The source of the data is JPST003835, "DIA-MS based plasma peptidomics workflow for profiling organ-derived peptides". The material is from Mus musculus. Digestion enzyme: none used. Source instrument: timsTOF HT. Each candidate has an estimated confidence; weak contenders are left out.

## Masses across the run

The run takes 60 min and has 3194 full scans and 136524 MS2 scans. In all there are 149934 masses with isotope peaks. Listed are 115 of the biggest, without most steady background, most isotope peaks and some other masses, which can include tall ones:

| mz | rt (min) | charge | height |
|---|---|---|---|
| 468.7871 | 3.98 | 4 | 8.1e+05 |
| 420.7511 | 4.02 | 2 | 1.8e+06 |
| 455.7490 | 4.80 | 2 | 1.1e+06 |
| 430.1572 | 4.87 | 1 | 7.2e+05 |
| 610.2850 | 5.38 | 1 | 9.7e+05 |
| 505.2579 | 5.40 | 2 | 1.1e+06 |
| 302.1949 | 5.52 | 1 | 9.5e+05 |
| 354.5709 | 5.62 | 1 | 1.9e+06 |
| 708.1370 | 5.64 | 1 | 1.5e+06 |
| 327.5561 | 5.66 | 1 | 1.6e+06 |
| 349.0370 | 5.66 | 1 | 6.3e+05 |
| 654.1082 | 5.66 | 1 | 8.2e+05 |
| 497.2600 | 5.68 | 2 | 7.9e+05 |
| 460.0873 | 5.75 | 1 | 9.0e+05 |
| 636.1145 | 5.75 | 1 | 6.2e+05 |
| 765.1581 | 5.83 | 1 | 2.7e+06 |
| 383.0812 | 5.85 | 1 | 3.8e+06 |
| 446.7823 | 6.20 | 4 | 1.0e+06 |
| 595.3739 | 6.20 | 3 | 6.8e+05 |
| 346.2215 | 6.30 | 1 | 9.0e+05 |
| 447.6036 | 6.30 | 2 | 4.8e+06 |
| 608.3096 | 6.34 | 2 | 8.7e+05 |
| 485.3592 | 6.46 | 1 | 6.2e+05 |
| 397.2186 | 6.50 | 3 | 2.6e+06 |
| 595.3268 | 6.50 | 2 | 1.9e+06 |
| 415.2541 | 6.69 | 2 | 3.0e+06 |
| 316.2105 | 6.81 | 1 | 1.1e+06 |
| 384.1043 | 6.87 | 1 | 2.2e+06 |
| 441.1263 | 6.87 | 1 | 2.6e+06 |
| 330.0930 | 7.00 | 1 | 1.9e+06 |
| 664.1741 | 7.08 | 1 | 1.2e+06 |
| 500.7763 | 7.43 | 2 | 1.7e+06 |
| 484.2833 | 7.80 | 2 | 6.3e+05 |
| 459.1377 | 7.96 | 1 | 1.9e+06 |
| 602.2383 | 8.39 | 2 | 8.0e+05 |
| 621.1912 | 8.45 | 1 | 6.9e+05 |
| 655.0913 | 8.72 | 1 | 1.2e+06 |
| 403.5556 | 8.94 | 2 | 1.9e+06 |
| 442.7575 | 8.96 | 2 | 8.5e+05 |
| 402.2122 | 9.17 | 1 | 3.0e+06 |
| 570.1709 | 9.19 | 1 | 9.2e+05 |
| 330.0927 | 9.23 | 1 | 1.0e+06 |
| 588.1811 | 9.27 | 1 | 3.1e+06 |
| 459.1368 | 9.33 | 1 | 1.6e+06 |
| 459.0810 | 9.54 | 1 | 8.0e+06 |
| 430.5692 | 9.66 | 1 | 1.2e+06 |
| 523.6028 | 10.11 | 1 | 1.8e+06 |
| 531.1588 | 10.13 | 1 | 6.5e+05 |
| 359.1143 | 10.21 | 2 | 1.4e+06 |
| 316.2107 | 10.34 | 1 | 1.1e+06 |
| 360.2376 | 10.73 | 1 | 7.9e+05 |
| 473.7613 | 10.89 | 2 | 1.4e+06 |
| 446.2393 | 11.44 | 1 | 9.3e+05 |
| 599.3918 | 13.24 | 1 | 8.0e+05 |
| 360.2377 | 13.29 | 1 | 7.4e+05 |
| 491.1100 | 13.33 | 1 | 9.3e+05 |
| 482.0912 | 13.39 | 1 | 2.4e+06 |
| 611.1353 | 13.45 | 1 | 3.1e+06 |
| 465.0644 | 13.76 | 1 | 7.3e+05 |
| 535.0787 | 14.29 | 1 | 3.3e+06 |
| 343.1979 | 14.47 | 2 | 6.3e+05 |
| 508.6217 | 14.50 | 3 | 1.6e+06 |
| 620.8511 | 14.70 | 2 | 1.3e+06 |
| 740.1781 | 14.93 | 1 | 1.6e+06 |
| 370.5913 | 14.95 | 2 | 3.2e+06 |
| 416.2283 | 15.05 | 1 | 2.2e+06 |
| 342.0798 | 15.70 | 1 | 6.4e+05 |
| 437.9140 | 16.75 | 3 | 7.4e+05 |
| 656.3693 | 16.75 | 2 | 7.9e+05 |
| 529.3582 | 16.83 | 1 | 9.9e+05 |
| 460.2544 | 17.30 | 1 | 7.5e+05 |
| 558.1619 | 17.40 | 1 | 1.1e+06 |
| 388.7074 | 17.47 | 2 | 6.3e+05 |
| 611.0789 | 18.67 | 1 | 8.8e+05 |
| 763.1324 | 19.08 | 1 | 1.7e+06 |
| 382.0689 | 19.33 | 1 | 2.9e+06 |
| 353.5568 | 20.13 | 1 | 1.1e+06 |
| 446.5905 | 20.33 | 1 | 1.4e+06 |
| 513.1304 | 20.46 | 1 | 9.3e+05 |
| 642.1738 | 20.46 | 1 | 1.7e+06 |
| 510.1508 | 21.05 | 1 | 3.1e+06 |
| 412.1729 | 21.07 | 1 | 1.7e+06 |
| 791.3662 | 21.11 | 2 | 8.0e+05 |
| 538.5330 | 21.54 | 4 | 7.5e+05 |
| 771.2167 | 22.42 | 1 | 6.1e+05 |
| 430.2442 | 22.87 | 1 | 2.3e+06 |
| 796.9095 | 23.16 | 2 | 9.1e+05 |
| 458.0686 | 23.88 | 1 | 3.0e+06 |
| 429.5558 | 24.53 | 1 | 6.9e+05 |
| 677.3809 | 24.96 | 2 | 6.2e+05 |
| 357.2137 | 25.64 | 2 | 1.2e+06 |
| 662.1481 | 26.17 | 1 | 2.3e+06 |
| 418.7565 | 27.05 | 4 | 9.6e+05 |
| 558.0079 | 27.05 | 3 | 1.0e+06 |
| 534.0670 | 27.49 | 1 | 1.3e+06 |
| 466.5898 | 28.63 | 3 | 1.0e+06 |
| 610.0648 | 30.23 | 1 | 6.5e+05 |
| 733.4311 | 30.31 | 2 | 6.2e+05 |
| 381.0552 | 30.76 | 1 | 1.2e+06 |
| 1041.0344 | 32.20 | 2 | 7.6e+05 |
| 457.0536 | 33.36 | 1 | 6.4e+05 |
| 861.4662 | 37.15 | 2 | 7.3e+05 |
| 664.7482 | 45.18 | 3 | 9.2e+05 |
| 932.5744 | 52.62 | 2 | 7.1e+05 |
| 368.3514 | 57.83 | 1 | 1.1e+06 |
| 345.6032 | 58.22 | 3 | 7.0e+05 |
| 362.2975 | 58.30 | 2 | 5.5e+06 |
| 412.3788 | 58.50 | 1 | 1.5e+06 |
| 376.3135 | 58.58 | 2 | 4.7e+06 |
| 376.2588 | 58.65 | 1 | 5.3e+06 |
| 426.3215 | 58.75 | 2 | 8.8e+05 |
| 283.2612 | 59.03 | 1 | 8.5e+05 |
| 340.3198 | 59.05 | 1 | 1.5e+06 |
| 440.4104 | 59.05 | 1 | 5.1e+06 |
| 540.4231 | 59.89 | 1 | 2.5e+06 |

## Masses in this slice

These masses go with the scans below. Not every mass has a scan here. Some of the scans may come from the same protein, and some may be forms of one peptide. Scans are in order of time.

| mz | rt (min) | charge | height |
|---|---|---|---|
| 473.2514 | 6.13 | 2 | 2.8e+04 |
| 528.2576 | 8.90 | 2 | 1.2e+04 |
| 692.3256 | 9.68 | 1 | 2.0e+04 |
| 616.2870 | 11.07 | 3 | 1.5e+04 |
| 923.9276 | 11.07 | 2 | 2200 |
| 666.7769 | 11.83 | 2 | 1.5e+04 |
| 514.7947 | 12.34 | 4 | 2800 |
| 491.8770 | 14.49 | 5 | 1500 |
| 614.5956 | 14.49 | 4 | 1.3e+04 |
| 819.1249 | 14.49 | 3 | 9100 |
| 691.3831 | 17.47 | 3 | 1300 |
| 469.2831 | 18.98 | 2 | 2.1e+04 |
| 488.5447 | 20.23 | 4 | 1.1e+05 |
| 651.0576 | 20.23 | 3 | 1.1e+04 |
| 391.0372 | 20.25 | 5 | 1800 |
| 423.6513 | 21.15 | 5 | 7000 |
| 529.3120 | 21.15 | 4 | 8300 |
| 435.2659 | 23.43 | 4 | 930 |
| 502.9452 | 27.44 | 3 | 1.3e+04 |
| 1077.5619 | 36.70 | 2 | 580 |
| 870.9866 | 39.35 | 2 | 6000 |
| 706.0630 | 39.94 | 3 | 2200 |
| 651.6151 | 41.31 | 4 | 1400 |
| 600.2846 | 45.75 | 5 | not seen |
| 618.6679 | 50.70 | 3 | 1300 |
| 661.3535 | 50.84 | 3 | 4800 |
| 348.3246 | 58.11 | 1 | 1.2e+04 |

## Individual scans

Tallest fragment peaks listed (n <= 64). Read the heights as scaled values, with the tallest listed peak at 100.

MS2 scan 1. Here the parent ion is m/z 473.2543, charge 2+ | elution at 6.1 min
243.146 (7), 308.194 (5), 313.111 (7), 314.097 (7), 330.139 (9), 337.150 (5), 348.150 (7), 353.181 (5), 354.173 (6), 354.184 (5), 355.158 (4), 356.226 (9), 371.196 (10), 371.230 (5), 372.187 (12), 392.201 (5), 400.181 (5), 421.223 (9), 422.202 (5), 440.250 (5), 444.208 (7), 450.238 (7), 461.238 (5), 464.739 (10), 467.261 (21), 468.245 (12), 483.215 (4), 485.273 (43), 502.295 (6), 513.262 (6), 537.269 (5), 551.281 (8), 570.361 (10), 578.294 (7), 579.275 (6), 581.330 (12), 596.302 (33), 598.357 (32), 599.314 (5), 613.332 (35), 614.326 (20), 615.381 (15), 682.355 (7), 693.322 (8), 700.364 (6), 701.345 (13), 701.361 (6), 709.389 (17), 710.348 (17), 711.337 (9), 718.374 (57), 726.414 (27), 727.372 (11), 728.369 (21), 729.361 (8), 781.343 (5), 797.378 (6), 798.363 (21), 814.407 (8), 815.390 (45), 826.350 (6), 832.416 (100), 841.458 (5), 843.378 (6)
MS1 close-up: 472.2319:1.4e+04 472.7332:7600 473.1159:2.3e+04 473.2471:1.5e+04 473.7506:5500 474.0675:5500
Explained peaks:
ion	m/z
y3	348.15
y4	461.24
y6	718.37
y7	832.42
b3	356.23
b4	485.27
b5	598.36
b6	726.41
y3-H2O	330.14
y4-NH3	444.21
y6-H2O	700.36
y6-NH3	701.35
y7-H2O	814.41
y7-NH3	815.39
b4-H2O	467.26
b4-NH3	468.25
b5-NH3	581.33
b6-NH3	709.39
a5	570.36
p-NH3++	464.74
int(NK)	243.15
int(ELQ-H2O)	353.18
int(ELQ)	371.20
int(KEL)	371.23
int(NKE)	372.19
First choice: INKELQNS
Certainty: medium, 65%
Alternatives: NKELQNSI [very low, 35%]
From: Kidney androgen-regulated protein (Kap, P61110), if the peptide is right

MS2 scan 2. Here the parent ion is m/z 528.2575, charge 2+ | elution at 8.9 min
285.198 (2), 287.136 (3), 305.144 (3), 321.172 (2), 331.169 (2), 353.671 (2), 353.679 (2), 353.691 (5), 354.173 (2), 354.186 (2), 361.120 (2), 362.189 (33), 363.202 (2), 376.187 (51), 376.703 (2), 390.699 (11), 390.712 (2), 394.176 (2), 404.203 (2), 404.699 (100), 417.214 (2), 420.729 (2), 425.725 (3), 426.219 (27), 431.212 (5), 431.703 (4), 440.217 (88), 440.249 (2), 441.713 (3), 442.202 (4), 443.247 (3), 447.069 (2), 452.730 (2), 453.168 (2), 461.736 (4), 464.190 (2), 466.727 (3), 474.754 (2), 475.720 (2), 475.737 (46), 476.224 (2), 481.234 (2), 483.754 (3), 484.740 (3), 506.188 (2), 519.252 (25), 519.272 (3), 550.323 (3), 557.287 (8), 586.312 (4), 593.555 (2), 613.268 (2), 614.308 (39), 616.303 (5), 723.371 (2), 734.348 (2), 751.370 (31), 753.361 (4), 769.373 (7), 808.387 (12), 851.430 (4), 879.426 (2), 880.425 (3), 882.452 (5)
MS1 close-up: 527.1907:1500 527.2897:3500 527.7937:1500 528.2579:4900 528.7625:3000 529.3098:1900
Explained peaks:
ion	m/z
y4	305.14
y5	442.20
y7	613.27
y8	769.37
y9	882.45
b3	443.25
b4	557.29
b5	614.31
b6	751.37
b6++	376.19
b7	808.39
b7++	404.70
b8	879.43
b8++	440.22
b9++	475.74
y4-H2O	287.14
b3-NH3	426.22
b6-NH3	734.35
b8-H2O++	431.21
b8-NH3++	431.70
b9-H2O++	466.73
a5	586.31
a6	723.37
a8	851.43
p-H2O++	519.25
First choice: (+42.01)-MIRNGHGAAS
Certainty: high, 99%
From: Ethanolamine-phosphate cytidylyltransferase (Pcyt2, Q922E4)

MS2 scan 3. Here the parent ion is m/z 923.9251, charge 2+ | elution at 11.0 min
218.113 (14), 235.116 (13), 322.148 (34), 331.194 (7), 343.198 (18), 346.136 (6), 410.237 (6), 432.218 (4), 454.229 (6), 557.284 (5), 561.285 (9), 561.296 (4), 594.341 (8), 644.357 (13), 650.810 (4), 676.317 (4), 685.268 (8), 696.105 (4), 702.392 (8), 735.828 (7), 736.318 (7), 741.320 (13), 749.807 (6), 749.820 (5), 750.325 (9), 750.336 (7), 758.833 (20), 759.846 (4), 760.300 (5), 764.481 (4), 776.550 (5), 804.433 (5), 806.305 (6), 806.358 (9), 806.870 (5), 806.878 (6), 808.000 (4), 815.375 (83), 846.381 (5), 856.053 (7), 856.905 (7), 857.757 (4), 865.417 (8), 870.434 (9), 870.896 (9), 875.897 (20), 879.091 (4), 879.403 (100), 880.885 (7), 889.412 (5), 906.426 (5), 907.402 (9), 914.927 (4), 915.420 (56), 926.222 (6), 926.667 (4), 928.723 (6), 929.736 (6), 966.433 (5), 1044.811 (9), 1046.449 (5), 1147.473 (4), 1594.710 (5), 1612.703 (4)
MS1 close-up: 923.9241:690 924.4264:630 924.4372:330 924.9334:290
Explained peaks:
ion	m/z
y2	218.11
y3	331.19
y5	561.29
y6	676.32
y15	1612.70
y15++	806.87
b2	235.12
b3	322.15
b6	644.36
b14++	758.83
b15++	815.38
b16++	879.40
y15-H2O	1594.71
b14-H2O++	749.82
b14-NH3++	750.33
b15-H2O++	806.36
b16-NH3++	870.90
p-H2O++	914.93
p-NH3++	915.42
int(TIQ)	343.20
int(SPPK)	410.24
First choice: PHSPPKGPEEDDETIQA
Certainty: high, 99%
From: Evolutionarily conserved signaling intermediate in Toll pathway, mitochondrial (Ecsit, Q9QZH6)

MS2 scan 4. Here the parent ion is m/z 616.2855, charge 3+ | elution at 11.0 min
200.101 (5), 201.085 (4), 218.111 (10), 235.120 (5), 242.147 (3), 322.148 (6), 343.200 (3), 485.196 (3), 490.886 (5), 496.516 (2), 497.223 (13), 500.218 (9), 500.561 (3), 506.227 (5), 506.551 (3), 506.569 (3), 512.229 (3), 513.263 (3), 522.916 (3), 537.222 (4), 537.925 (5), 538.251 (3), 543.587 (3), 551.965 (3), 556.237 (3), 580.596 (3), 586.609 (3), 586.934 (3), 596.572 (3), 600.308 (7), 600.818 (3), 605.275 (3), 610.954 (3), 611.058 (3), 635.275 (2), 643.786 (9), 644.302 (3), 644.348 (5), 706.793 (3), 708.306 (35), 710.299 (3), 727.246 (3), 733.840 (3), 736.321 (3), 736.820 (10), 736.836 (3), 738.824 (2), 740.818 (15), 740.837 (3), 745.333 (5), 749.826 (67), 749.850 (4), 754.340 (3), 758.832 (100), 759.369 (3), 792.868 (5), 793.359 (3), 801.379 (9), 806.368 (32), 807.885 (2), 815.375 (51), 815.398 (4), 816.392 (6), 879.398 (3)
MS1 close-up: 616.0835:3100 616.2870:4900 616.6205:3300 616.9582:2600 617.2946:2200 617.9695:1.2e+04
The same neutral mass as scan 3, in a different charge state and at about the same time. The peaks in common include scan 3's b2, b3, b6, b14++, b15++, b16++ and y2.
Explained peaks:
ion	m/z
y2	218.11
y15+++	538.25
b2	235.12
b3	322.15
b6	644.35
b12++	643.79
b13++	708.31
b14++	758.83
b15++	815.38
b16++	879.40
y2-H2O	200.10
y2-NH3	201.09
y14-H2O++	754.34
b12-NH3++	635.28
b14-H2O++	749.83
b15-H2O++	806.37
int(IQ)	242.15
First choice: PHSPPKGPEEDDETIQA
Certainty: high, 99%
From: Evolutionarily conserved signaling intermediate in Toll pathway, mitochondrial (Ecsit, Q9QZH6)

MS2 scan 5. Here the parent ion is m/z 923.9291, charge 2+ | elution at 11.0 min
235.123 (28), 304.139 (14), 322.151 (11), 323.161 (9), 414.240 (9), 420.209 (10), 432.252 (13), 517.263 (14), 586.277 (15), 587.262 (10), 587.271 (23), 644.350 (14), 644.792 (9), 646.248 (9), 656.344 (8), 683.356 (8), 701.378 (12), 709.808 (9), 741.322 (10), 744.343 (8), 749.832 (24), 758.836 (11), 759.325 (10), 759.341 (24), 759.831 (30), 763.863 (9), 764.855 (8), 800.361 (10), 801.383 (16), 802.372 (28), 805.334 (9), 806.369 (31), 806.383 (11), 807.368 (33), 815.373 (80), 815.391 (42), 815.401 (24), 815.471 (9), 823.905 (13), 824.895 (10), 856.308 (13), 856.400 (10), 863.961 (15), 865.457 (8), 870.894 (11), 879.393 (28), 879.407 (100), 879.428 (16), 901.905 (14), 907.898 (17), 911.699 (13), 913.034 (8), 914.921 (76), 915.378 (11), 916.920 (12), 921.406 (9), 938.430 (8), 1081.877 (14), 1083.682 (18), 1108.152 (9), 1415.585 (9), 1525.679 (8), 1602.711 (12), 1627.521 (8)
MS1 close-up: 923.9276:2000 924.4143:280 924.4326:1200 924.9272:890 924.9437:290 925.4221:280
The same precursor as scan 3 and at about the same time. The peaks in common include scan 3's b2, b3, b6, b14++, b15++ and b16++.
Explained peaks:
ion	m/z
y4	432.25
y14	1525.68
b2	235.12
b3	322.15
b6	644.35
b7	701.38
b11++	586.28
b13	1415.59
b14++	758.84
b15++	815.37
b16++	879.41
y4-H2O	414.24
b3-H2O	304.14
b7-H2O	683.36
b14-H2O++	749.83
b15-H2O++	806.37
b16-NH3++	870.89
p-H2O++	914.92
First choice: PHSPPKGPEEDDETIQA
Certainty: high, 99%
From: Evolutionarily conserved signaling intermediate in Toll pathway, mitochondrial (Ecsit, Q9QZH6)

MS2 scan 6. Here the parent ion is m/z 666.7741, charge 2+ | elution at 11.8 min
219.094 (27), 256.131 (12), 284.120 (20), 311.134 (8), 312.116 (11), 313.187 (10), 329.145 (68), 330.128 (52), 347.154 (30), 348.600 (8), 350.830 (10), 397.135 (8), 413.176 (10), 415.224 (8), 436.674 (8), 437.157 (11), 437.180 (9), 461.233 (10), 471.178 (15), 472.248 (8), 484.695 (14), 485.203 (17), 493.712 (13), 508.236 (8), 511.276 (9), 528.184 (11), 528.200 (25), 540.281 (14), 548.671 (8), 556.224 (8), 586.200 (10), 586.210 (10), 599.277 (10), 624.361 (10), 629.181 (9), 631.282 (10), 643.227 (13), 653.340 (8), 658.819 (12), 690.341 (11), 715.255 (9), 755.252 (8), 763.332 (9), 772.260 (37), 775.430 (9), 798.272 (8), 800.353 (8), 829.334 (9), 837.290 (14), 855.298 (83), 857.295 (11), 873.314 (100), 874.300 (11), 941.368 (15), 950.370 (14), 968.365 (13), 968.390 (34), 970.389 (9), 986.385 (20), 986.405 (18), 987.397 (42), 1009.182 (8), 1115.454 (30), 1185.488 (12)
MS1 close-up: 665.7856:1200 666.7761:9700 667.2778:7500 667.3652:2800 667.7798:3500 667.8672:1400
Explained peaks:
ion	m/z
y2	219.09
y3	347.15
y6	690.34
b3	284.12
b5	528.20
b6	643.23
b7	772.26
b8	873.31
b9	986.39
b11	1185.49
y3-H2O	329.15
y3-NH3	330.13
b8-H2O	855.30
b9-H2O	968.39
a3	256.13
int(IQA)	313.19
int(PEEDD)	586.20
First choice: GPEEDDETIQAE
Certainty: high, 99%
From: Evolutionarily conserved signaling intermediate in Toll pathway, mitochondrial (Ecsit, Q9QZH6)

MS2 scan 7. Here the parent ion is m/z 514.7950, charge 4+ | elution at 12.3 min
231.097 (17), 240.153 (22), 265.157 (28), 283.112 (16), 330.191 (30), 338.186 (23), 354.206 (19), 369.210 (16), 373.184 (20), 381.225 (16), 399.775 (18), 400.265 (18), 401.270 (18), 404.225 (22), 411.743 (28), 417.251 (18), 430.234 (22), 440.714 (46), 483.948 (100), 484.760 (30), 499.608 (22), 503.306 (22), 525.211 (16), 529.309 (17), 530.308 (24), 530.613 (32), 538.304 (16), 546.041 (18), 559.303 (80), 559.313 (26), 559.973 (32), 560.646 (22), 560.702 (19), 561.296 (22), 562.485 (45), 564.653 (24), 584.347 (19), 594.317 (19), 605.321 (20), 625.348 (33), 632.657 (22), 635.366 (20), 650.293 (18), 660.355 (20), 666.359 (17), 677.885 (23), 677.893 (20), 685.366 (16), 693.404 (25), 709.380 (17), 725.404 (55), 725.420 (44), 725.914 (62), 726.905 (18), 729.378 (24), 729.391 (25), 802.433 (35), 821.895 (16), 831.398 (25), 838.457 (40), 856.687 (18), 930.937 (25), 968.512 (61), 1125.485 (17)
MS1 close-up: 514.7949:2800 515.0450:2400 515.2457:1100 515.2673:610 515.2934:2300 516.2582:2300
Explained peaks:
ion	m/z
y3	400.27
y4	529.31
y4++	265.16
y6	729.39
y9	968.51
y9++	484.76
y13++	725.42
y13+++	483.95
y15++	838.46
y15+++	559.31
b11-H2O++	584.35
First choice: GPLLPEPKQKPAAAEEKRP
Certainty: fairly high, 90%
From: Proline-rich acidic protein 1 (Prap1, Q80XD8)

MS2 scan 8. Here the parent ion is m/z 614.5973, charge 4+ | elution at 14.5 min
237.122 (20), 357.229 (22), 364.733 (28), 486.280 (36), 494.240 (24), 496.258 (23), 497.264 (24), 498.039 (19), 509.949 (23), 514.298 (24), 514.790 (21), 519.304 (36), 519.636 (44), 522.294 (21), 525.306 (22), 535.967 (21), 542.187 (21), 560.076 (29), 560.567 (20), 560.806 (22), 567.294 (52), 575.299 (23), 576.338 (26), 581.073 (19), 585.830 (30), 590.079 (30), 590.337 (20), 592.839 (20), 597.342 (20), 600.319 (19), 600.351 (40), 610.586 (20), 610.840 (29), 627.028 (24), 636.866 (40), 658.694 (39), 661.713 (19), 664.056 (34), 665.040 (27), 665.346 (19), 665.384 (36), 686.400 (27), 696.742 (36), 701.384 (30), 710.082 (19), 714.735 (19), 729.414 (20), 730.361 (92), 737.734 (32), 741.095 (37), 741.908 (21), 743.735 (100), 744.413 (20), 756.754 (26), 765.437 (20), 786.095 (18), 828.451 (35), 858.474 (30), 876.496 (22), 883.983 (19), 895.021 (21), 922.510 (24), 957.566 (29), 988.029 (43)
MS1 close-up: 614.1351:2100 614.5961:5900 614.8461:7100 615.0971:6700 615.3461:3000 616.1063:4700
Explained peaks:
ion	m/z
y2	237.12
y4	496.26
y5	567.29
y6	730.36
y9++	514.79
y20+++	786.10
b5	600.35
b6++	364.73
b10++	585.83
b13+++	519.30
b18+++	696.74
int(YAKM)	494.24
b13+++ isotope	519.64
First choice: VKQMIKAQKDKEKAVYAKMFA
Certainty: high, 99%
From: Peptidyl-prolyl cis-trans isomerase D (Ppid, Q9CR16)

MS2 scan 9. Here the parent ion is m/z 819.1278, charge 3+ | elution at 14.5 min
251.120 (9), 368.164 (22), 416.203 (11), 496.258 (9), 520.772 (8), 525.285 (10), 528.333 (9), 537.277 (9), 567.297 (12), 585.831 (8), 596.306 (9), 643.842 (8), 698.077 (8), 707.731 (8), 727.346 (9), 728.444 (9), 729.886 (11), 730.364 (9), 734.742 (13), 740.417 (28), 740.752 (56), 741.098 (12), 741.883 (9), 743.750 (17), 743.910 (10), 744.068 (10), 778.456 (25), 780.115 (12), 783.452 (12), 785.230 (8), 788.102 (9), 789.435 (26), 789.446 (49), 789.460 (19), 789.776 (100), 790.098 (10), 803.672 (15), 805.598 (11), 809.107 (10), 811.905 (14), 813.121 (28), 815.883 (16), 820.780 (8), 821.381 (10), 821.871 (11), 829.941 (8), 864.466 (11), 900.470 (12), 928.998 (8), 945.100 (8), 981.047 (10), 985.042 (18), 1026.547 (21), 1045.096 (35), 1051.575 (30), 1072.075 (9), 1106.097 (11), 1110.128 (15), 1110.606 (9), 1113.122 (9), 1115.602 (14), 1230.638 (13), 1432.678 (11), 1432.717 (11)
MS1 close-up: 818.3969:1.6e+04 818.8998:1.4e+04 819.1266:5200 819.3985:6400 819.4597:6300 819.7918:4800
The same neutral mass as scan 8, at another charge and at about the same time. Recurring here: scan 8's b10++, y4, y5 and y6.
Explained peaks:
ion	m/z
y3	368.16
y4	496.26
y5	567.30
y6	730.36
y8	900.47
y15++	864.47
y17++	985.04
b6	728.44
b9++	528.33
b10++	585.83
b13++	778.46
b19++	1110.13
y19-NH3++	1106.10
p-H2O+++	813.12
First choice: VKQMIKAQKDKEKAVYAKMFA
Certainty: high, 99%
From: Peptidyl-prolyl cis-trans isomerase D (Ppid, Q9CR16)

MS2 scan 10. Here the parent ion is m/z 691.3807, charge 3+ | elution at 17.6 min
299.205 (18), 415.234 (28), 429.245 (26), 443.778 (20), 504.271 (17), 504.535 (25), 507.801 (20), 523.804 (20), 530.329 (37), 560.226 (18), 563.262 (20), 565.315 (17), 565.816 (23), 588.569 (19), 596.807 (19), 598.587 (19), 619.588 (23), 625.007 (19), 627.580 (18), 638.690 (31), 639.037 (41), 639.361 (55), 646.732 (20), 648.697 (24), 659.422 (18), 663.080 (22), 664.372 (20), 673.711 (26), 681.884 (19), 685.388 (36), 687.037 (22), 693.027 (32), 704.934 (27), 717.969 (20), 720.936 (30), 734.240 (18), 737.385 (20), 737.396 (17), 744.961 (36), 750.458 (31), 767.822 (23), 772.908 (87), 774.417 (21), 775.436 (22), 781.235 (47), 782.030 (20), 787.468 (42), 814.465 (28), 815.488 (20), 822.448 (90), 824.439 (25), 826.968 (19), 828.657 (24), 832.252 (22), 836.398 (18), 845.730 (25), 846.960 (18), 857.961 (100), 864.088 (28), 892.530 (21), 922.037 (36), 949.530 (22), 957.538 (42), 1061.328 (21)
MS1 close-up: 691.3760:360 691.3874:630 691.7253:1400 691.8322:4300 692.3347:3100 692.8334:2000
Explained peaks:
ion	m/z
y12++	737.40
y13++	772.91
y14++	822.45
y15++	857.96
y17++	957.54
y17+++	638.69
b5	429.25
p-H2O+++	685.39
First choice: SAAKAVAGMYKQRLPPRPM
Certainty: fairly high, 90%
From: Protein PRRC1 (Prrc1, Q3UPH1)

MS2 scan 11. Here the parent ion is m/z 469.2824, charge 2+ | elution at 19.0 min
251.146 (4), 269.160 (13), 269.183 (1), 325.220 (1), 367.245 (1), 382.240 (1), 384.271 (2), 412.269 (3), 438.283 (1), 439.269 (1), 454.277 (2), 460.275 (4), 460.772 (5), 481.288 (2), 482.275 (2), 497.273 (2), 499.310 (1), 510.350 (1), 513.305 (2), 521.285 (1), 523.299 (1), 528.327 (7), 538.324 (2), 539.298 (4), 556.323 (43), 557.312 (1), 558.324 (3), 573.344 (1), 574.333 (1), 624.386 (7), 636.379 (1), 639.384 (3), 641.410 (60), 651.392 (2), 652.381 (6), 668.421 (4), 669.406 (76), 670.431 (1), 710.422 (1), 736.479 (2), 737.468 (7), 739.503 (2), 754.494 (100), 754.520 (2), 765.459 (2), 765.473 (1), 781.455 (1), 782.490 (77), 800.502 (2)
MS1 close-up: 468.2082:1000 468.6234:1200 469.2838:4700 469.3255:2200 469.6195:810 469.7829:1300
Explained peaks: none
First choice: no confident match

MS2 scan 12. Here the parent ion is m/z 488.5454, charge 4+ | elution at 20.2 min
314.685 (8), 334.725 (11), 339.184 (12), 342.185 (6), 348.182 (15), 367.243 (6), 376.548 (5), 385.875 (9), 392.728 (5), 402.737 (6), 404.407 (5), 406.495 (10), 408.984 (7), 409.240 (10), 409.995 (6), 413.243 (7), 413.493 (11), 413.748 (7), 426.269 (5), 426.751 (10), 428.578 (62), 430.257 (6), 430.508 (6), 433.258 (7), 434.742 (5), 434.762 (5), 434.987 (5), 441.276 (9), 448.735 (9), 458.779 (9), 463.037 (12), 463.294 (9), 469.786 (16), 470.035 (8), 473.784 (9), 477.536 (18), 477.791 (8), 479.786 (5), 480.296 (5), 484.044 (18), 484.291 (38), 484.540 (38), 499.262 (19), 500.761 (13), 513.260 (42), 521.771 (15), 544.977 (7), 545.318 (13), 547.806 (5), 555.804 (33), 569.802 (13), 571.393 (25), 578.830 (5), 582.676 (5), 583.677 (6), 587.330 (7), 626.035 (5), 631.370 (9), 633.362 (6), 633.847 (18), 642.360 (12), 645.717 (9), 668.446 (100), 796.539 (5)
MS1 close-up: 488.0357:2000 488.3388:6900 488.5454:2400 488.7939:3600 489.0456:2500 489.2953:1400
Explained peaks:
ion	m/z
y5	571.39
y6	668.45
y6++	334.73
y7	796.54
b5++	314.69
b6++	392.73
b8++	521.77
b8+++	348.18
b9+++	385.88
b10++	642.36
b10+++	428.58
b15+++	626.04
y4-NH3	441.28
b7-NH3++	448.74
b8-NH3++	513.26
b9-NH3++	569.80
b10-H2O++	633.36
b10-NH3++	633.85
p-H2O++++	484.04
p-NH3++++	484.29
int(PIR)	367.24
p-NH3++++ isotope	484.54
First choice: RRTVDREELKPIRLLG
Certainty: fairly high, 90%
From: Carnitine O-palmitoyltransferase 1, liver isoform (Cpt1a, P97742)

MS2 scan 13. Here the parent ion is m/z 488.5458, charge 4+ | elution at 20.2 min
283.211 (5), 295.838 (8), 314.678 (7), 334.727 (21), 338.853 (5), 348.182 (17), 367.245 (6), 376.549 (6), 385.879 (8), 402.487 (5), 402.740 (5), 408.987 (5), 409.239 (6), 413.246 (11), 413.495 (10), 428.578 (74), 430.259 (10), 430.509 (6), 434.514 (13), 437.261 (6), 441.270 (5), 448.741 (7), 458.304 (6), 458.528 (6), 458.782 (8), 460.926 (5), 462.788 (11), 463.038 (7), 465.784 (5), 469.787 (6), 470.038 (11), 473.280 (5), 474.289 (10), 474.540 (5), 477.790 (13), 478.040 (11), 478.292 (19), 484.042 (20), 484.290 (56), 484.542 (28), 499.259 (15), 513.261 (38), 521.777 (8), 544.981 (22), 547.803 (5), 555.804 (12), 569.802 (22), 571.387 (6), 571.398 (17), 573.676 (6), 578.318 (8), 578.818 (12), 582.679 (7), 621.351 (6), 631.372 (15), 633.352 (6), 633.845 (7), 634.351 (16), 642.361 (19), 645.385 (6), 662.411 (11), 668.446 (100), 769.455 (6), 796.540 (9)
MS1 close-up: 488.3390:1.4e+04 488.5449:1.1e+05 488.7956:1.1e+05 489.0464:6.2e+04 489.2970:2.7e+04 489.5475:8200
Same precursor as scan 12 and at about the same time. Shared peaks include that scan's b8+++, b9+++, b10++, b10+++, y5, y6, y6++ and y7.
Explained peaks:
ion	m/z
y4	458.30
y5	571.40
y6	668.45
y6++	334.73
y7	796.54
y11++	662.41
y13++	769.46
b5++	314.68
b8++	521.78
b8+++	348.18
b9++	578.32
b9+++	385.88
b10++	642.36
b10+++	428.58
b11+++	460.93
b7-NH3++	448.74
b8-NH3++	513.26
b9-NH3++	569.80
b10-H2O++	633.35
b10-NH3++	633.85
p-H2O++++	484.04
p-NH3++++	484.29
int(PIR)	367.25
p-NH3++++ isotope	484.54
First choice: RRTVDREELKPIRLLG
Certainty: fairly high, 90%
From: Carnitine O-palmitoyltransferase 1, liver isoform (Cpt1a, P97742)

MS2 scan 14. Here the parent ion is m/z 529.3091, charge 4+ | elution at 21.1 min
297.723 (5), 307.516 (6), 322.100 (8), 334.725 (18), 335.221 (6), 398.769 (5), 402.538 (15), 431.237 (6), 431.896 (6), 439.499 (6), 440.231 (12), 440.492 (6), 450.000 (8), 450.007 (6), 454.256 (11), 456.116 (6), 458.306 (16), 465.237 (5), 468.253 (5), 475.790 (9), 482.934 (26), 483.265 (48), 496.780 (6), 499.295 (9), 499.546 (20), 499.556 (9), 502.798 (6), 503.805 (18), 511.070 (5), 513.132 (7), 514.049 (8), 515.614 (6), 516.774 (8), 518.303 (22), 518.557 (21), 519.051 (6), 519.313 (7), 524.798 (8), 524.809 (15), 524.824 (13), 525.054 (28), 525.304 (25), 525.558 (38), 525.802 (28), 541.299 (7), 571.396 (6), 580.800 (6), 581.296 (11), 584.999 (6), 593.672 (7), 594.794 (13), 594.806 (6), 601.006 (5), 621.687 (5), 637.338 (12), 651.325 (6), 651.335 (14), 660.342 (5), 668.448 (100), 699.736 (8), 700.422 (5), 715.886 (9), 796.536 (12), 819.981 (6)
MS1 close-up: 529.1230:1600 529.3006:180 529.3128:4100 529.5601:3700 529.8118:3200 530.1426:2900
Compared with scan 13, this peptide measures about 163.05 Da heavier. Recurring here: that scan's y4, y5, y6, y6++ and y7. Shifted by that mass, divided by the ion's charge: scan 13's b8+++ to 402.54 (b9+++ here), b9+++ to 440.23 (b10+++ here), b10+++ to 482.93 (b11+++ here).
Explained peaks:
ion	m/z
y4	458.31
y5	571.40
y6	668.45
y6++	334.73
y7	796.54
y7++	398.77
y14++	819.98
b9+++	402.54
b10+++	440.23
b11+++	482.93
b9-NH3++	594.79
b10-NH3++	651.34
p-H2O++++	524.81
p-NH3++++	525.05
p-NH3++++ isotope	525.30
p-NH3++++ 2nd isotope	525.56
First choice: YRRTVDREELKPIRLLG
Certainty: fairly high, 90%
From: Carnitine O-palmitoyltransferase 1, liver isoform (Cpt1a, P97742)

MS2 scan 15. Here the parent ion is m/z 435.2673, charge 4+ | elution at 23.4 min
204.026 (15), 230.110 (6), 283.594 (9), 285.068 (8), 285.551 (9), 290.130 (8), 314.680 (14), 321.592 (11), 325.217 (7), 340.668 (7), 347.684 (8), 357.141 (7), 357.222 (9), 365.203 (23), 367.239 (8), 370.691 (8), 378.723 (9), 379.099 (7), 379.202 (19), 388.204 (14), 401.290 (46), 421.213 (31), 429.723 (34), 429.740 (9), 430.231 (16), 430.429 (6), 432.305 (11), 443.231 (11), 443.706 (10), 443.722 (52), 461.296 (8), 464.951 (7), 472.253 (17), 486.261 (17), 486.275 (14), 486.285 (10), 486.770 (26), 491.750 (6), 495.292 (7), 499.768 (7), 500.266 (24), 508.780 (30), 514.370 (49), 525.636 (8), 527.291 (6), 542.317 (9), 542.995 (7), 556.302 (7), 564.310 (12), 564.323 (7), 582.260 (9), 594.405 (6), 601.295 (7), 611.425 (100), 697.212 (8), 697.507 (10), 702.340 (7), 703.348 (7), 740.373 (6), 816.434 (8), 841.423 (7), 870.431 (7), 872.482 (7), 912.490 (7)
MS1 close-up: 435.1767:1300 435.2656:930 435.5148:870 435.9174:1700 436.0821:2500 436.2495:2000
Explained peaks:
ion	m/z
y3	401.29
y4	514.37
y5	611.43
b3	357.22
b4	472.25
b5++	314.68
b6++	379.20
b7++	443.72
b8++	500.27
b9++	564.31
y5-NH3	594.41
b6-NH3	740.37
b6-NH3++	370.69
b8-NH3++	491.75
First choice: RTVDREELKPIRLL
Certainty: fairly high, 90%
From: Carnitine O-palmitoyltransferase 1, liver isoform (Cpt1a, P97742)

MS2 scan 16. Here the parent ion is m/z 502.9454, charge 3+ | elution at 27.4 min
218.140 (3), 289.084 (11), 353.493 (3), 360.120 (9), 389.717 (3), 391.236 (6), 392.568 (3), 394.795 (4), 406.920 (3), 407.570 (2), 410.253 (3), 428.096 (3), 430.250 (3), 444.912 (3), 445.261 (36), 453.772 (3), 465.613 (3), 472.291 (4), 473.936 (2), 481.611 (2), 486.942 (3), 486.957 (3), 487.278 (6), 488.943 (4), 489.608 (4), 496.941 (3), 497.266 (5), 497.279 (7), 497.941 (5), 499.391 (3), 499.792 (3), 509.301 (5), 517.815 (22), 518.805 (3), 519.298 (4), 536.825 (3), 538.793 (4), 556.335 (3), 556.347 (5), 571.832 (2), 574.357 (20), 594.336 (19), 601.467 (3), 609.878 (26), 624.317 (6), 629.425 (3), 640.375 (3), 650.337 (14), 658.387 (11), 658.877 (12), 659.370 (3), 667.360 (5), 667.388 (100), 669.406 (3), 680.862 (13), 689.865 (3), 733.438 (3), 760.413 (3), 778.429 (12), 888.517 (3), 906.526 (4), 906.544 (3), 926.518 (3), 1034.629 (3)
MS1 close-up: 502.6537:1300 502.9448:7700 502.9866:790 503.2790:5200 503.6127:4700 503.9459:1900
Explained peaks:
ion	m/z
y3	391.24
y4	519.30
y5	650.34
y6	778.43
y6++	389.72
y7	906.53
y7++	453.77
y8	1034.63
y8++	517.82
y9++	574.36
y10++	609.88
y10+++	406.92
y11++	667.39
b2	289.08
b3	360.12
b10++	624.32
b11++	680.86
y7-NH3++	445.26
y8-NH3++	509.30
y11-H2O++	658.39
y11-NH3++	658.88
p-H2O+++	496.94
p-NH3+++	497.27
First choice: (+42.01)-MDAIKKKMQMLK
Certainty: high, 99%
From: Tropomyosin beta chain (Tpm2, P58774) (or a close relative)

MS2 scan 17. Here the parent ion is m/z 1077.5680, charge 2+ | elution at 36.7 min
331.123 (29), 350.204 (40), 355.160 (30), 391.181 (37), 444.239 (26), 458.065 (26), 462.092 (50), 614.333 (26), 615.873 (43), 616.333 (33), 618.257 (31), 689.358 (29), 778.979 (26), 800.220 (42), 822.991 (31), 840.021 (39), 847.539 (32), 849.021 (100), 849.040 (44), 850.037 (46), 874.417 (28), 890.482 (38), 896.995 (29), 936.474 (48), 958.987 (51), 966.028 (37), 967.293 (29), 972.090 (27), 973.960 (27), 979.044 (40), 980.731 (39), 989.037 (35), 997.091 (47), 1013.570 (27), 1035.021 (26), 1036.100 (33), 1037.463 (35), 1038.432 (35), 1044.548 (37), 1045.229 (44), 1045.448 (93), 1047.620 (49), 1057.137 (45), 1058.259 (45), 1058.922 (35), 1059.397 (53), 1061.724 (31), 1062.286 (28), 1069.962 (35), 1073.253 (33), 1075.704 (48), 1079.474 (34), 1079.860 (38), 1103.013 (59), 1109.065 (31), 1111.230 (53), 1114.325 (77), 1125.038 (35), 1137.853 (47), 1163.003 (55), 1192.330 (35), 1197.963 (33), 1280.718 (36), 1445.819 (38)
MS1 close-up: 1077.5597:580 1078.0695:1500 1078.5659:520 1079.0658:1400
Explained peaks:
ion	m/z
y4	391.18
y13	1280.72
b8	874.42
y18-NH3++	897.00
b19-NH3++	966.03
First choice: TENTDITVKIPLAGNPVSPTS
Certainty: low, 60%
Alternatives: none of these [low, 40%]
From: Kidney androgen-regulated protein (Kap, P61110), if the peptide is right

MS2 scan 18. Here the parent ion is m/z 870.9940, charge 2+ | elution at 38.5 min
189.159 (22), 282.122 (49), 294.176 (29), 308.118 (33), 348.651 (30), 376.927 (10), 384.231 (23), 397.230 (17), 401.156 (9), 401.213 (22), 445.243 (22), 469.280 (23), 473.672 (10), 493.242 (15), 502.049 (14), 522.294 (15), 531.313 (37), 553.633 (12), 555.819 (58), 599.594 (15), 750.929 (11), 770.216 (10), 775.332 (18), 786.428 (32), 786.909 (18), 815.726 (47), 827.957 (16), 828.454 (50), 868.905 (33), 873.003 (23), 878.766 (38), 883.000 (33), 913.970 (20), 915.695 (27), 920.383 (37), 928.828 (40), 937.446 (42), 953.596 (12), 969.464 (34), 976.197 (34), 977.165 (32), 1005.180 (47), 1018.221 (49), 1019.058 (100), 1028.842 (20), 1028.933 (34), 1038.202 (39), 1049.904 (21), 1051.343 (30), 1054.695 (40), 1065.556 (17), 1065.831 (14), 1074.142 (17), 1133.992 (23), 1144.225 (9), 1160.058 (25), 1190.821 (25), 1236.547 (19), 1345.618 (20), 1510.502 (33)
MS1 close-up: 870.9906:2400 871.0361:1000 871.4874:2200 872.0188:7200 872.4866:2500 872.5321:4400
Explained peaks: none
First choice: unassigned

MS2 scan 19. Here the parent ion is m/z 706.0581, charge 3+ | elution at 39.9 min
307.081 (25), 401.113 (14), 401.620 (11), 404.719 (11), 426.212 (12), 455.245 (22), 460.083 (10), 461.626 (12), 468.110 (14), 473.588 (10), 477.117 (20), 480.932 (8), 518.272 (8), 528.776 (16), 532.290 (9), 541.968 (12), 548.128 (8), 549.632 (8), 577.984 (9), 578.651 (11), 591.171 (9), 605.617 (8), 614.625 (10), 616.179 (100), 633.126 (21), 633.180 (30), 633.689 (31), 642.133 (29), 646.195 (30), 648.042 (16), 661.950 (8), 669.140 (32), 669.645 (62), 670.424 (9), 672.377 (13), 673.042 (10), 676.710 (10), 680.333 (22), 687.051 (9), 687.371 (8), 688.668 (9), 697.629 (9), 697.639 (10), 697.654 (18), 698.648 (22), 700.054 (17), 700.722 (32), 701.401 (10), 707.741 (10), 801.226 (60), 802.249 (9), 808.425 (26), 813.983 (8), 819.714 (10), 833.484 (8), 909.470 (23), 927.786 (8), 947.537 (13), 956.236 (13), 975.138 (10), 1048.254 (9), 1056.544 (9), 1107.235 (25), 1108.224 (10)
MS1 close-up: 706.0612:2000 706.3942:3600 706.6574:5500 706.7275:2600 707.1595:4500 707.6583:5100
Explained peaks:
ion	m/z
y5	680.33
y6	808.43
y6++	404.72
y7	909.47
y7++	455.25
y8	1056.54
y8++	528.78
b6	670.42
b7	833.48
b8	947.54
p-H2O+++	700.05
First choice: STLRVLYNLFTKYRNVE
Certainty: fairly high, 90%
From: Alpha-parvin (Parva, Q9EPC1)

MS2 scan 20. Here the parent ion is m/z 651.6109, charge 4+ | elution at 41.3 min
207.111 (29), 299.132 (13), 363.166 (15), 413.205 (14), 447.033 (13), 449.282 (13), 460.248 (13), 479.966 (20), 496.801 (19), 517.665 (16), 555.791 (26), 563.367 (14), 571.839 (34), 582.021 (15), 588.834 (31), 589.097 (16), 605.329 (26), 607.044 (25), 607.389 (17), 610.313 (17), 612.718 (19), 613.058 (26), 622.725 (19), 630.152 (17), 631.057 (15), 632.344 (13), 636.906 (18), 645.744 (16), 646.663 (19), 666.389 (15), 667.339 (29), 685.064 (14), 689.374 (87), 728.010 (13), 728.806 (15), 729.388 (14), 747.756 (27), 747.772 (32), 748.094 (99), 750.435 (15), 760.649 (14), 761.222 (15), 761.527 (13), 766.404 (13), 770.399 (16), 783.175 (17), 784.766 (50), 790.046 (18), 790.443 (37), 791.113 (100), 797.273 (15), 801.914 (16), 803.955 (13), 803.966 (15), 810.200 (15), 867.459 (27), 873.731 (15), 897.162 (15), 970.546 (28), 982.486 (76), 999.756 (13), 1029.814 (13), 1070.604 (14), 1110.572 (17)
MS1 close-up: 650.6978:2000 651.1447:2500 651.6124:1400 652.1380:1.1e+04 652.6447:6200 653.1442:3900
Explained peaks:
ion	m/z
y5	667.34
y6	766.40
y7	867.46
y8	982.49
y9	1110.57
y9++	555.79
y10++	605.33
y12++	689.37
y17++	970.55
y18+++	685.06
y19++	1070.60
y20+++	747.76
y21+++	790.44
b3	363.17
y11-NH3++	632.34
a2	207.11
int(PRLPV)	563.37
First choice: SFQTSLPRLPVPAVKDTVSRYLE
Certainty: high, 99%
From: Carnitine O-palmitoyltransferase 1, liver isoform (Cpt1a, P97742)

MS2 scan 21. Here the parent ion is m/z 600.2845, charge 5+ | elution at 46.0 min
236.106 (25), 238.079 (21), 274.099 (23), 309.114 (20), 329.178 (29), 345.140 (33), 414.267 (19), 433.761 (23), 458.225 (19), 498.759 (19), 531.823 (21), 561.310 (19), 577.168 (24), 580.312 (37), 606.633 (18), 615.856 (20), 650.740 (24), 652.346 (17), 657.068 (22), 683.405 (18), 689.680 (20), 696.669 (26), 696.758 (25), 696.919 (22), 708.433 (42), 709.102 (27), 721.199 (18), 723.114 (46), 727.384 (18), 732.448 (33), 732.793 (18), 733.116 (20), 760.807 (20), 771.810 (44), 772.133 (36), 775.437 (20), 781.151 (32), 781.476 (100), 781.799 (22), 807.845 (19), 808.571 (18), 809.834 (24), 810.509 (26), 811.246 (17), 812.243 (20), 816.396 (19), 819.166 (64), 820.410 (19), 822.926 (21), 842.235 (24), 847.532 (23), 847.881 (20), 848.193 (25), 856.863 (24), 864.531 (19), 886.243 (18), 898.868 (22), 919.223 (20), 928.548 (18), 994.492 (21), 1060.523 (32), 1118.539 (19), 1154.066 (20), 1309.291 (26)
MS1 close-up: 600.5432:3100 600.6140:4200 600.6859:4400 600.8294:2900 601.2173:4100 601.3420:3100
Explained peaks: none
First choice: unknown

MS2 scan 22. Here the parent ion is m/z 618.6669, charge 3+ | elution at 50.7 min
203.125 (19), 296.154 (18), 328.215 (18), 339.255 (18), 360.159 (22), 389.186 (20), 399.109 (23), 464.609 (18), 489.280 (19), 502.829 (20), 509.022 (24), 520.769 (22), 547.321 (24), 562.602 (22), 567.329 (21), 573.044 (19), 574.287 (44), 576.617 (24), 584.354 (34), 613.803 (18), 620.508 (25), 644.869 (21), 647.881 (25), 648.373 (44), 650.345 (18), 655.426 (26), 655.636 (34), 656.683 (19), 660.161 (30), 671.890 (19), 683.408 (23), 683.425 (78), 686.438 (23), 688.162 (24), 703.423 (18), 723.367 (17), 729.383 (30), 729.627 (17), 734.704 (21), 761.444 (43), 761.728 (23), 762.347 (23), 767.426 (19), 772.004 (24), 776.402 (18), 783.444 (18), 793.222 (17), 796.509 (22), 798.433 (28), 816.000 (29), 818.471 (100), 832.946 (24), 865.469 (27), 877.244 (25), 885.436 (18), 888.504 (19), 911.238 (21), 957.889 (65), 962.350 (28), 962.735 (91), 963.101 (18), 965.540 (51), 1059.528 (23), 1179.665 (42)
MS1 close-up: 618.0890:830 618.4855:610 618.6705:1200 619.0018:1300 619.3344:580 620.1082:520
Explained peaks:
ion	m/z
y5	547.32
y6	648.37
y7	761.44
y8	818.47
y9	965.54
y11	1179.67
y13++	703.42
First choice: AMMDIITLFGLTANSKK
Certainty: fairly high, 90%
From: Carnitine O-palmitoyltransferase 1, liver isoform (Cpt1a, P97742)

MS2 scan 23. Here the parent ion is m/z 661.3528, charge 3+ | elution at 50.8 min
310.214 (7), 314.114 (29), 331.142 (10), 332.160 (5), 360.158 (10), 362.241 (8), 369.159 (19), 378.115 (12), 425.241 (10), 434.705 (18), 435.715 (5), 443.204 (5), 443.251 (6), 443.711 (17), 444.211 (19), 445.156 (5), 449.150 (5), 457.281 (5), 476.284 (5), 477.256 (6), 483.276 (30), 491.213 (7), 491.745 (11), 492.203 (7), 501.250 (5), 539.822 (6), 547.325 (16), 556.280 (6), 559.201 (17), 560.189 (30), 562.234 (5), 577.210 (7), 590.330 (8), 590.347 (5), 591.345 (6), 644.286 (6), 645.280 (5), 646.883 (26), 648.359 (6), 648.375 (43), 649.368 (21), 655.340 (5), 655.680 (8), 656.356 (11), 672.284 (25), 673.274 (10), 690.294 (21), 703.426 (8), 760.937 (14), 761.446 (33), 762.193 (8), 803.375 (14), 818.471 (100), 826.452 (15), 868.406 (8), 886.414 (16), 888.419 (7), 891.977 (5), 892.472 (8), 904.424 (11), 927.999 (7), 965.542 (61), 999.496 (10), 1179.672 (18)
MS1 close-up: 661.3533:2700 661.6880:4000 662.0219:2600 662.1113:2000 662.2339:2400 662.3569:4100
Compared with scan 22, the neutral mass is about 128.06 Da heavier. Shared peaks include scan 22's y5, y6, y7, y8, y9, y11 and y13++.
Explained peaks:
ion	m/z
y3	362.24
y4	476.28
y5	547.33
y6	648.38
y7	761.45
y8	818.47
y9	965.54
y9++	483.28
y10++	539.82
y11	1179.67
y11++	590.35
y12++	646.88
y13++	703.43
y14++	760.94
y15++	826.45
y16++	891.98
b3	331.14
b5	577.21
b6	690.29
b7	803.38
b8	904.42
b3-NH3	314.11
b4-NH3	445.16
b5-H2O	559.20
b5-NH3	560.19
b6-H2O	672.28
b6-NH3	673.27
b8-H2O	886.41
b9-H2O	999.50
p-H2O+++	655.34
p-NH3+++	655.68
int(MDI)	360.16
int(MMD)	378.12
int(DIIT)	443.25
int(AMMD)	449.15
y16++ isotope	892.47
First choice: QAMMDIITLFGLTANSKK
Certainty: high, 99%
From: Carnitine O-palmitoyltransferase 1, liver isoform (Cpt1a, P97742)

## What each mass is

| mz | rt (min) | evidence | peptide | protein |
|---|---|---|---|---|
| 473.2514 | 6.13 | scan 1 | INKELQNS (uncertain) | Kap, if the peptide is right |
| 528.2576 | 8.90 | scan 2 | (+42.01)-MIRNGHGAAS | Pcyt2 |
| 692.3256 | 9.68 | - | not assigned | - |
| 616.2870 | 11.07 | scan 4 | PHSPPKGPEEDDETIQA | Ecsit |
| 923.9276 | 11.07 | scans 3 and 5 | PHSPPKGPEEDDETIQA | Ecsit |
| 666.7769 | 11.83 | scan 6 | GPEEDDETIQAE | Ecsit |
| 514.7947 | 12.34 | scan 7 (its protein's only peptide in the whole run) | GPLLPEPKQKPAAAEEKRP | Prap1 (rests on one peptide) |
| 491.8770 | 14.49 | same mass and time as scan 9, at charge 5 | VKQMIKAQKDKEKAVYAKMFA | Ppid |
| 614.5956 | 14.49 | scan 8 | VKQMIKAQKDKEKAVYAKMFA | Ppid |
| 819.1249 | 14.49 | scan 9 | VKQMIKAQKDKEKAVYAKMFA | Ppid |
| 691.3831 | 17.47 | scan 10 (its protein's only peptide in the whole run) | SAAKAVAGMYKQRLPPRPM | Prrc1 (rests on one peptide) |
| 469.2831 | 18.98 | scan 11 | not assigned | - |
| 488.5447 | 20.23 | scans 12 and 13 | RRTVDREELKPIRLLG | Cpt1a |
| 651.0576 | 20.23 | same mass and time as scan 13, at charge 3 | RRTVDREELKPIRLLG | Cpt1a |
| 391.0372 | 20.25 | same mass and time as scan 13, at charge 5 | RRTVDREELKPIRLLG | Cpt1a |
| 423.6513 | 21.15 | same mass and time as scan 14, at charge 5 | YRRTVDREELKPIRLLG | Cpt1a |
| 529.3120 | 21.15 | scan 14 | YRRTVDREELKPIRLLG | Cpt1a |
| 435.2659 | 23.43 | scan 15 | RTVDREELKPIRLL | Cpt1a |
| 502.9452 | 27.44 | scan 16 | (+42.01)-MDAIKKKMQMLK | Tpm2 (or a close relative) |
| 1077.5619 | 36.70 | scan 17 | TENTDITVKIPLAGNPVSPTS (uncertain) | Kap, if the peptide is right |
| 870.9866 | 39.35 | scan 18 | not assigned | - |
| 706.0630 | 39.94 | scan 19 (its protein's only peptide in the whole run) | STLRVLYNLFTKYRNVE | Parva (rests on one peptide) |
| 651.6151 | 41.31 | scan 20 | SFQTSLPRLPVPAVKDTVSRYLE | Cpt1a |
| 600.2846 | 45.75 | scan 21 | not assigned | - |
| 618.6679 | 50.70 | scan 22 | AMMDIITLFGLTANSKK | Cpt1a |
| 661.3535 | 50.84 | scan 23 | QAMMDIITLFGLTANSKK | Cpt1a |
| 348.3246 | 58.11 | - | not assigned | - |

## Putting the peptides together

- Scans 3, 4, 5 and 6: 2 peptides of Evolutionarily conserved signaling intermediate in Toll pathway, mitochondrial (Ecsit, Q9QZH6). These scans cover residues 412-429 of its 435 residues.
- Scans 12, 13, 14, 15, 20, 22 and 23: 6 peptides of Carnitine O-palmitoyltransferase 1, liver isoform (Cpt1a, P97742). These scans cover residues 166-188, 282-298 and 756-773 of its 773 residues.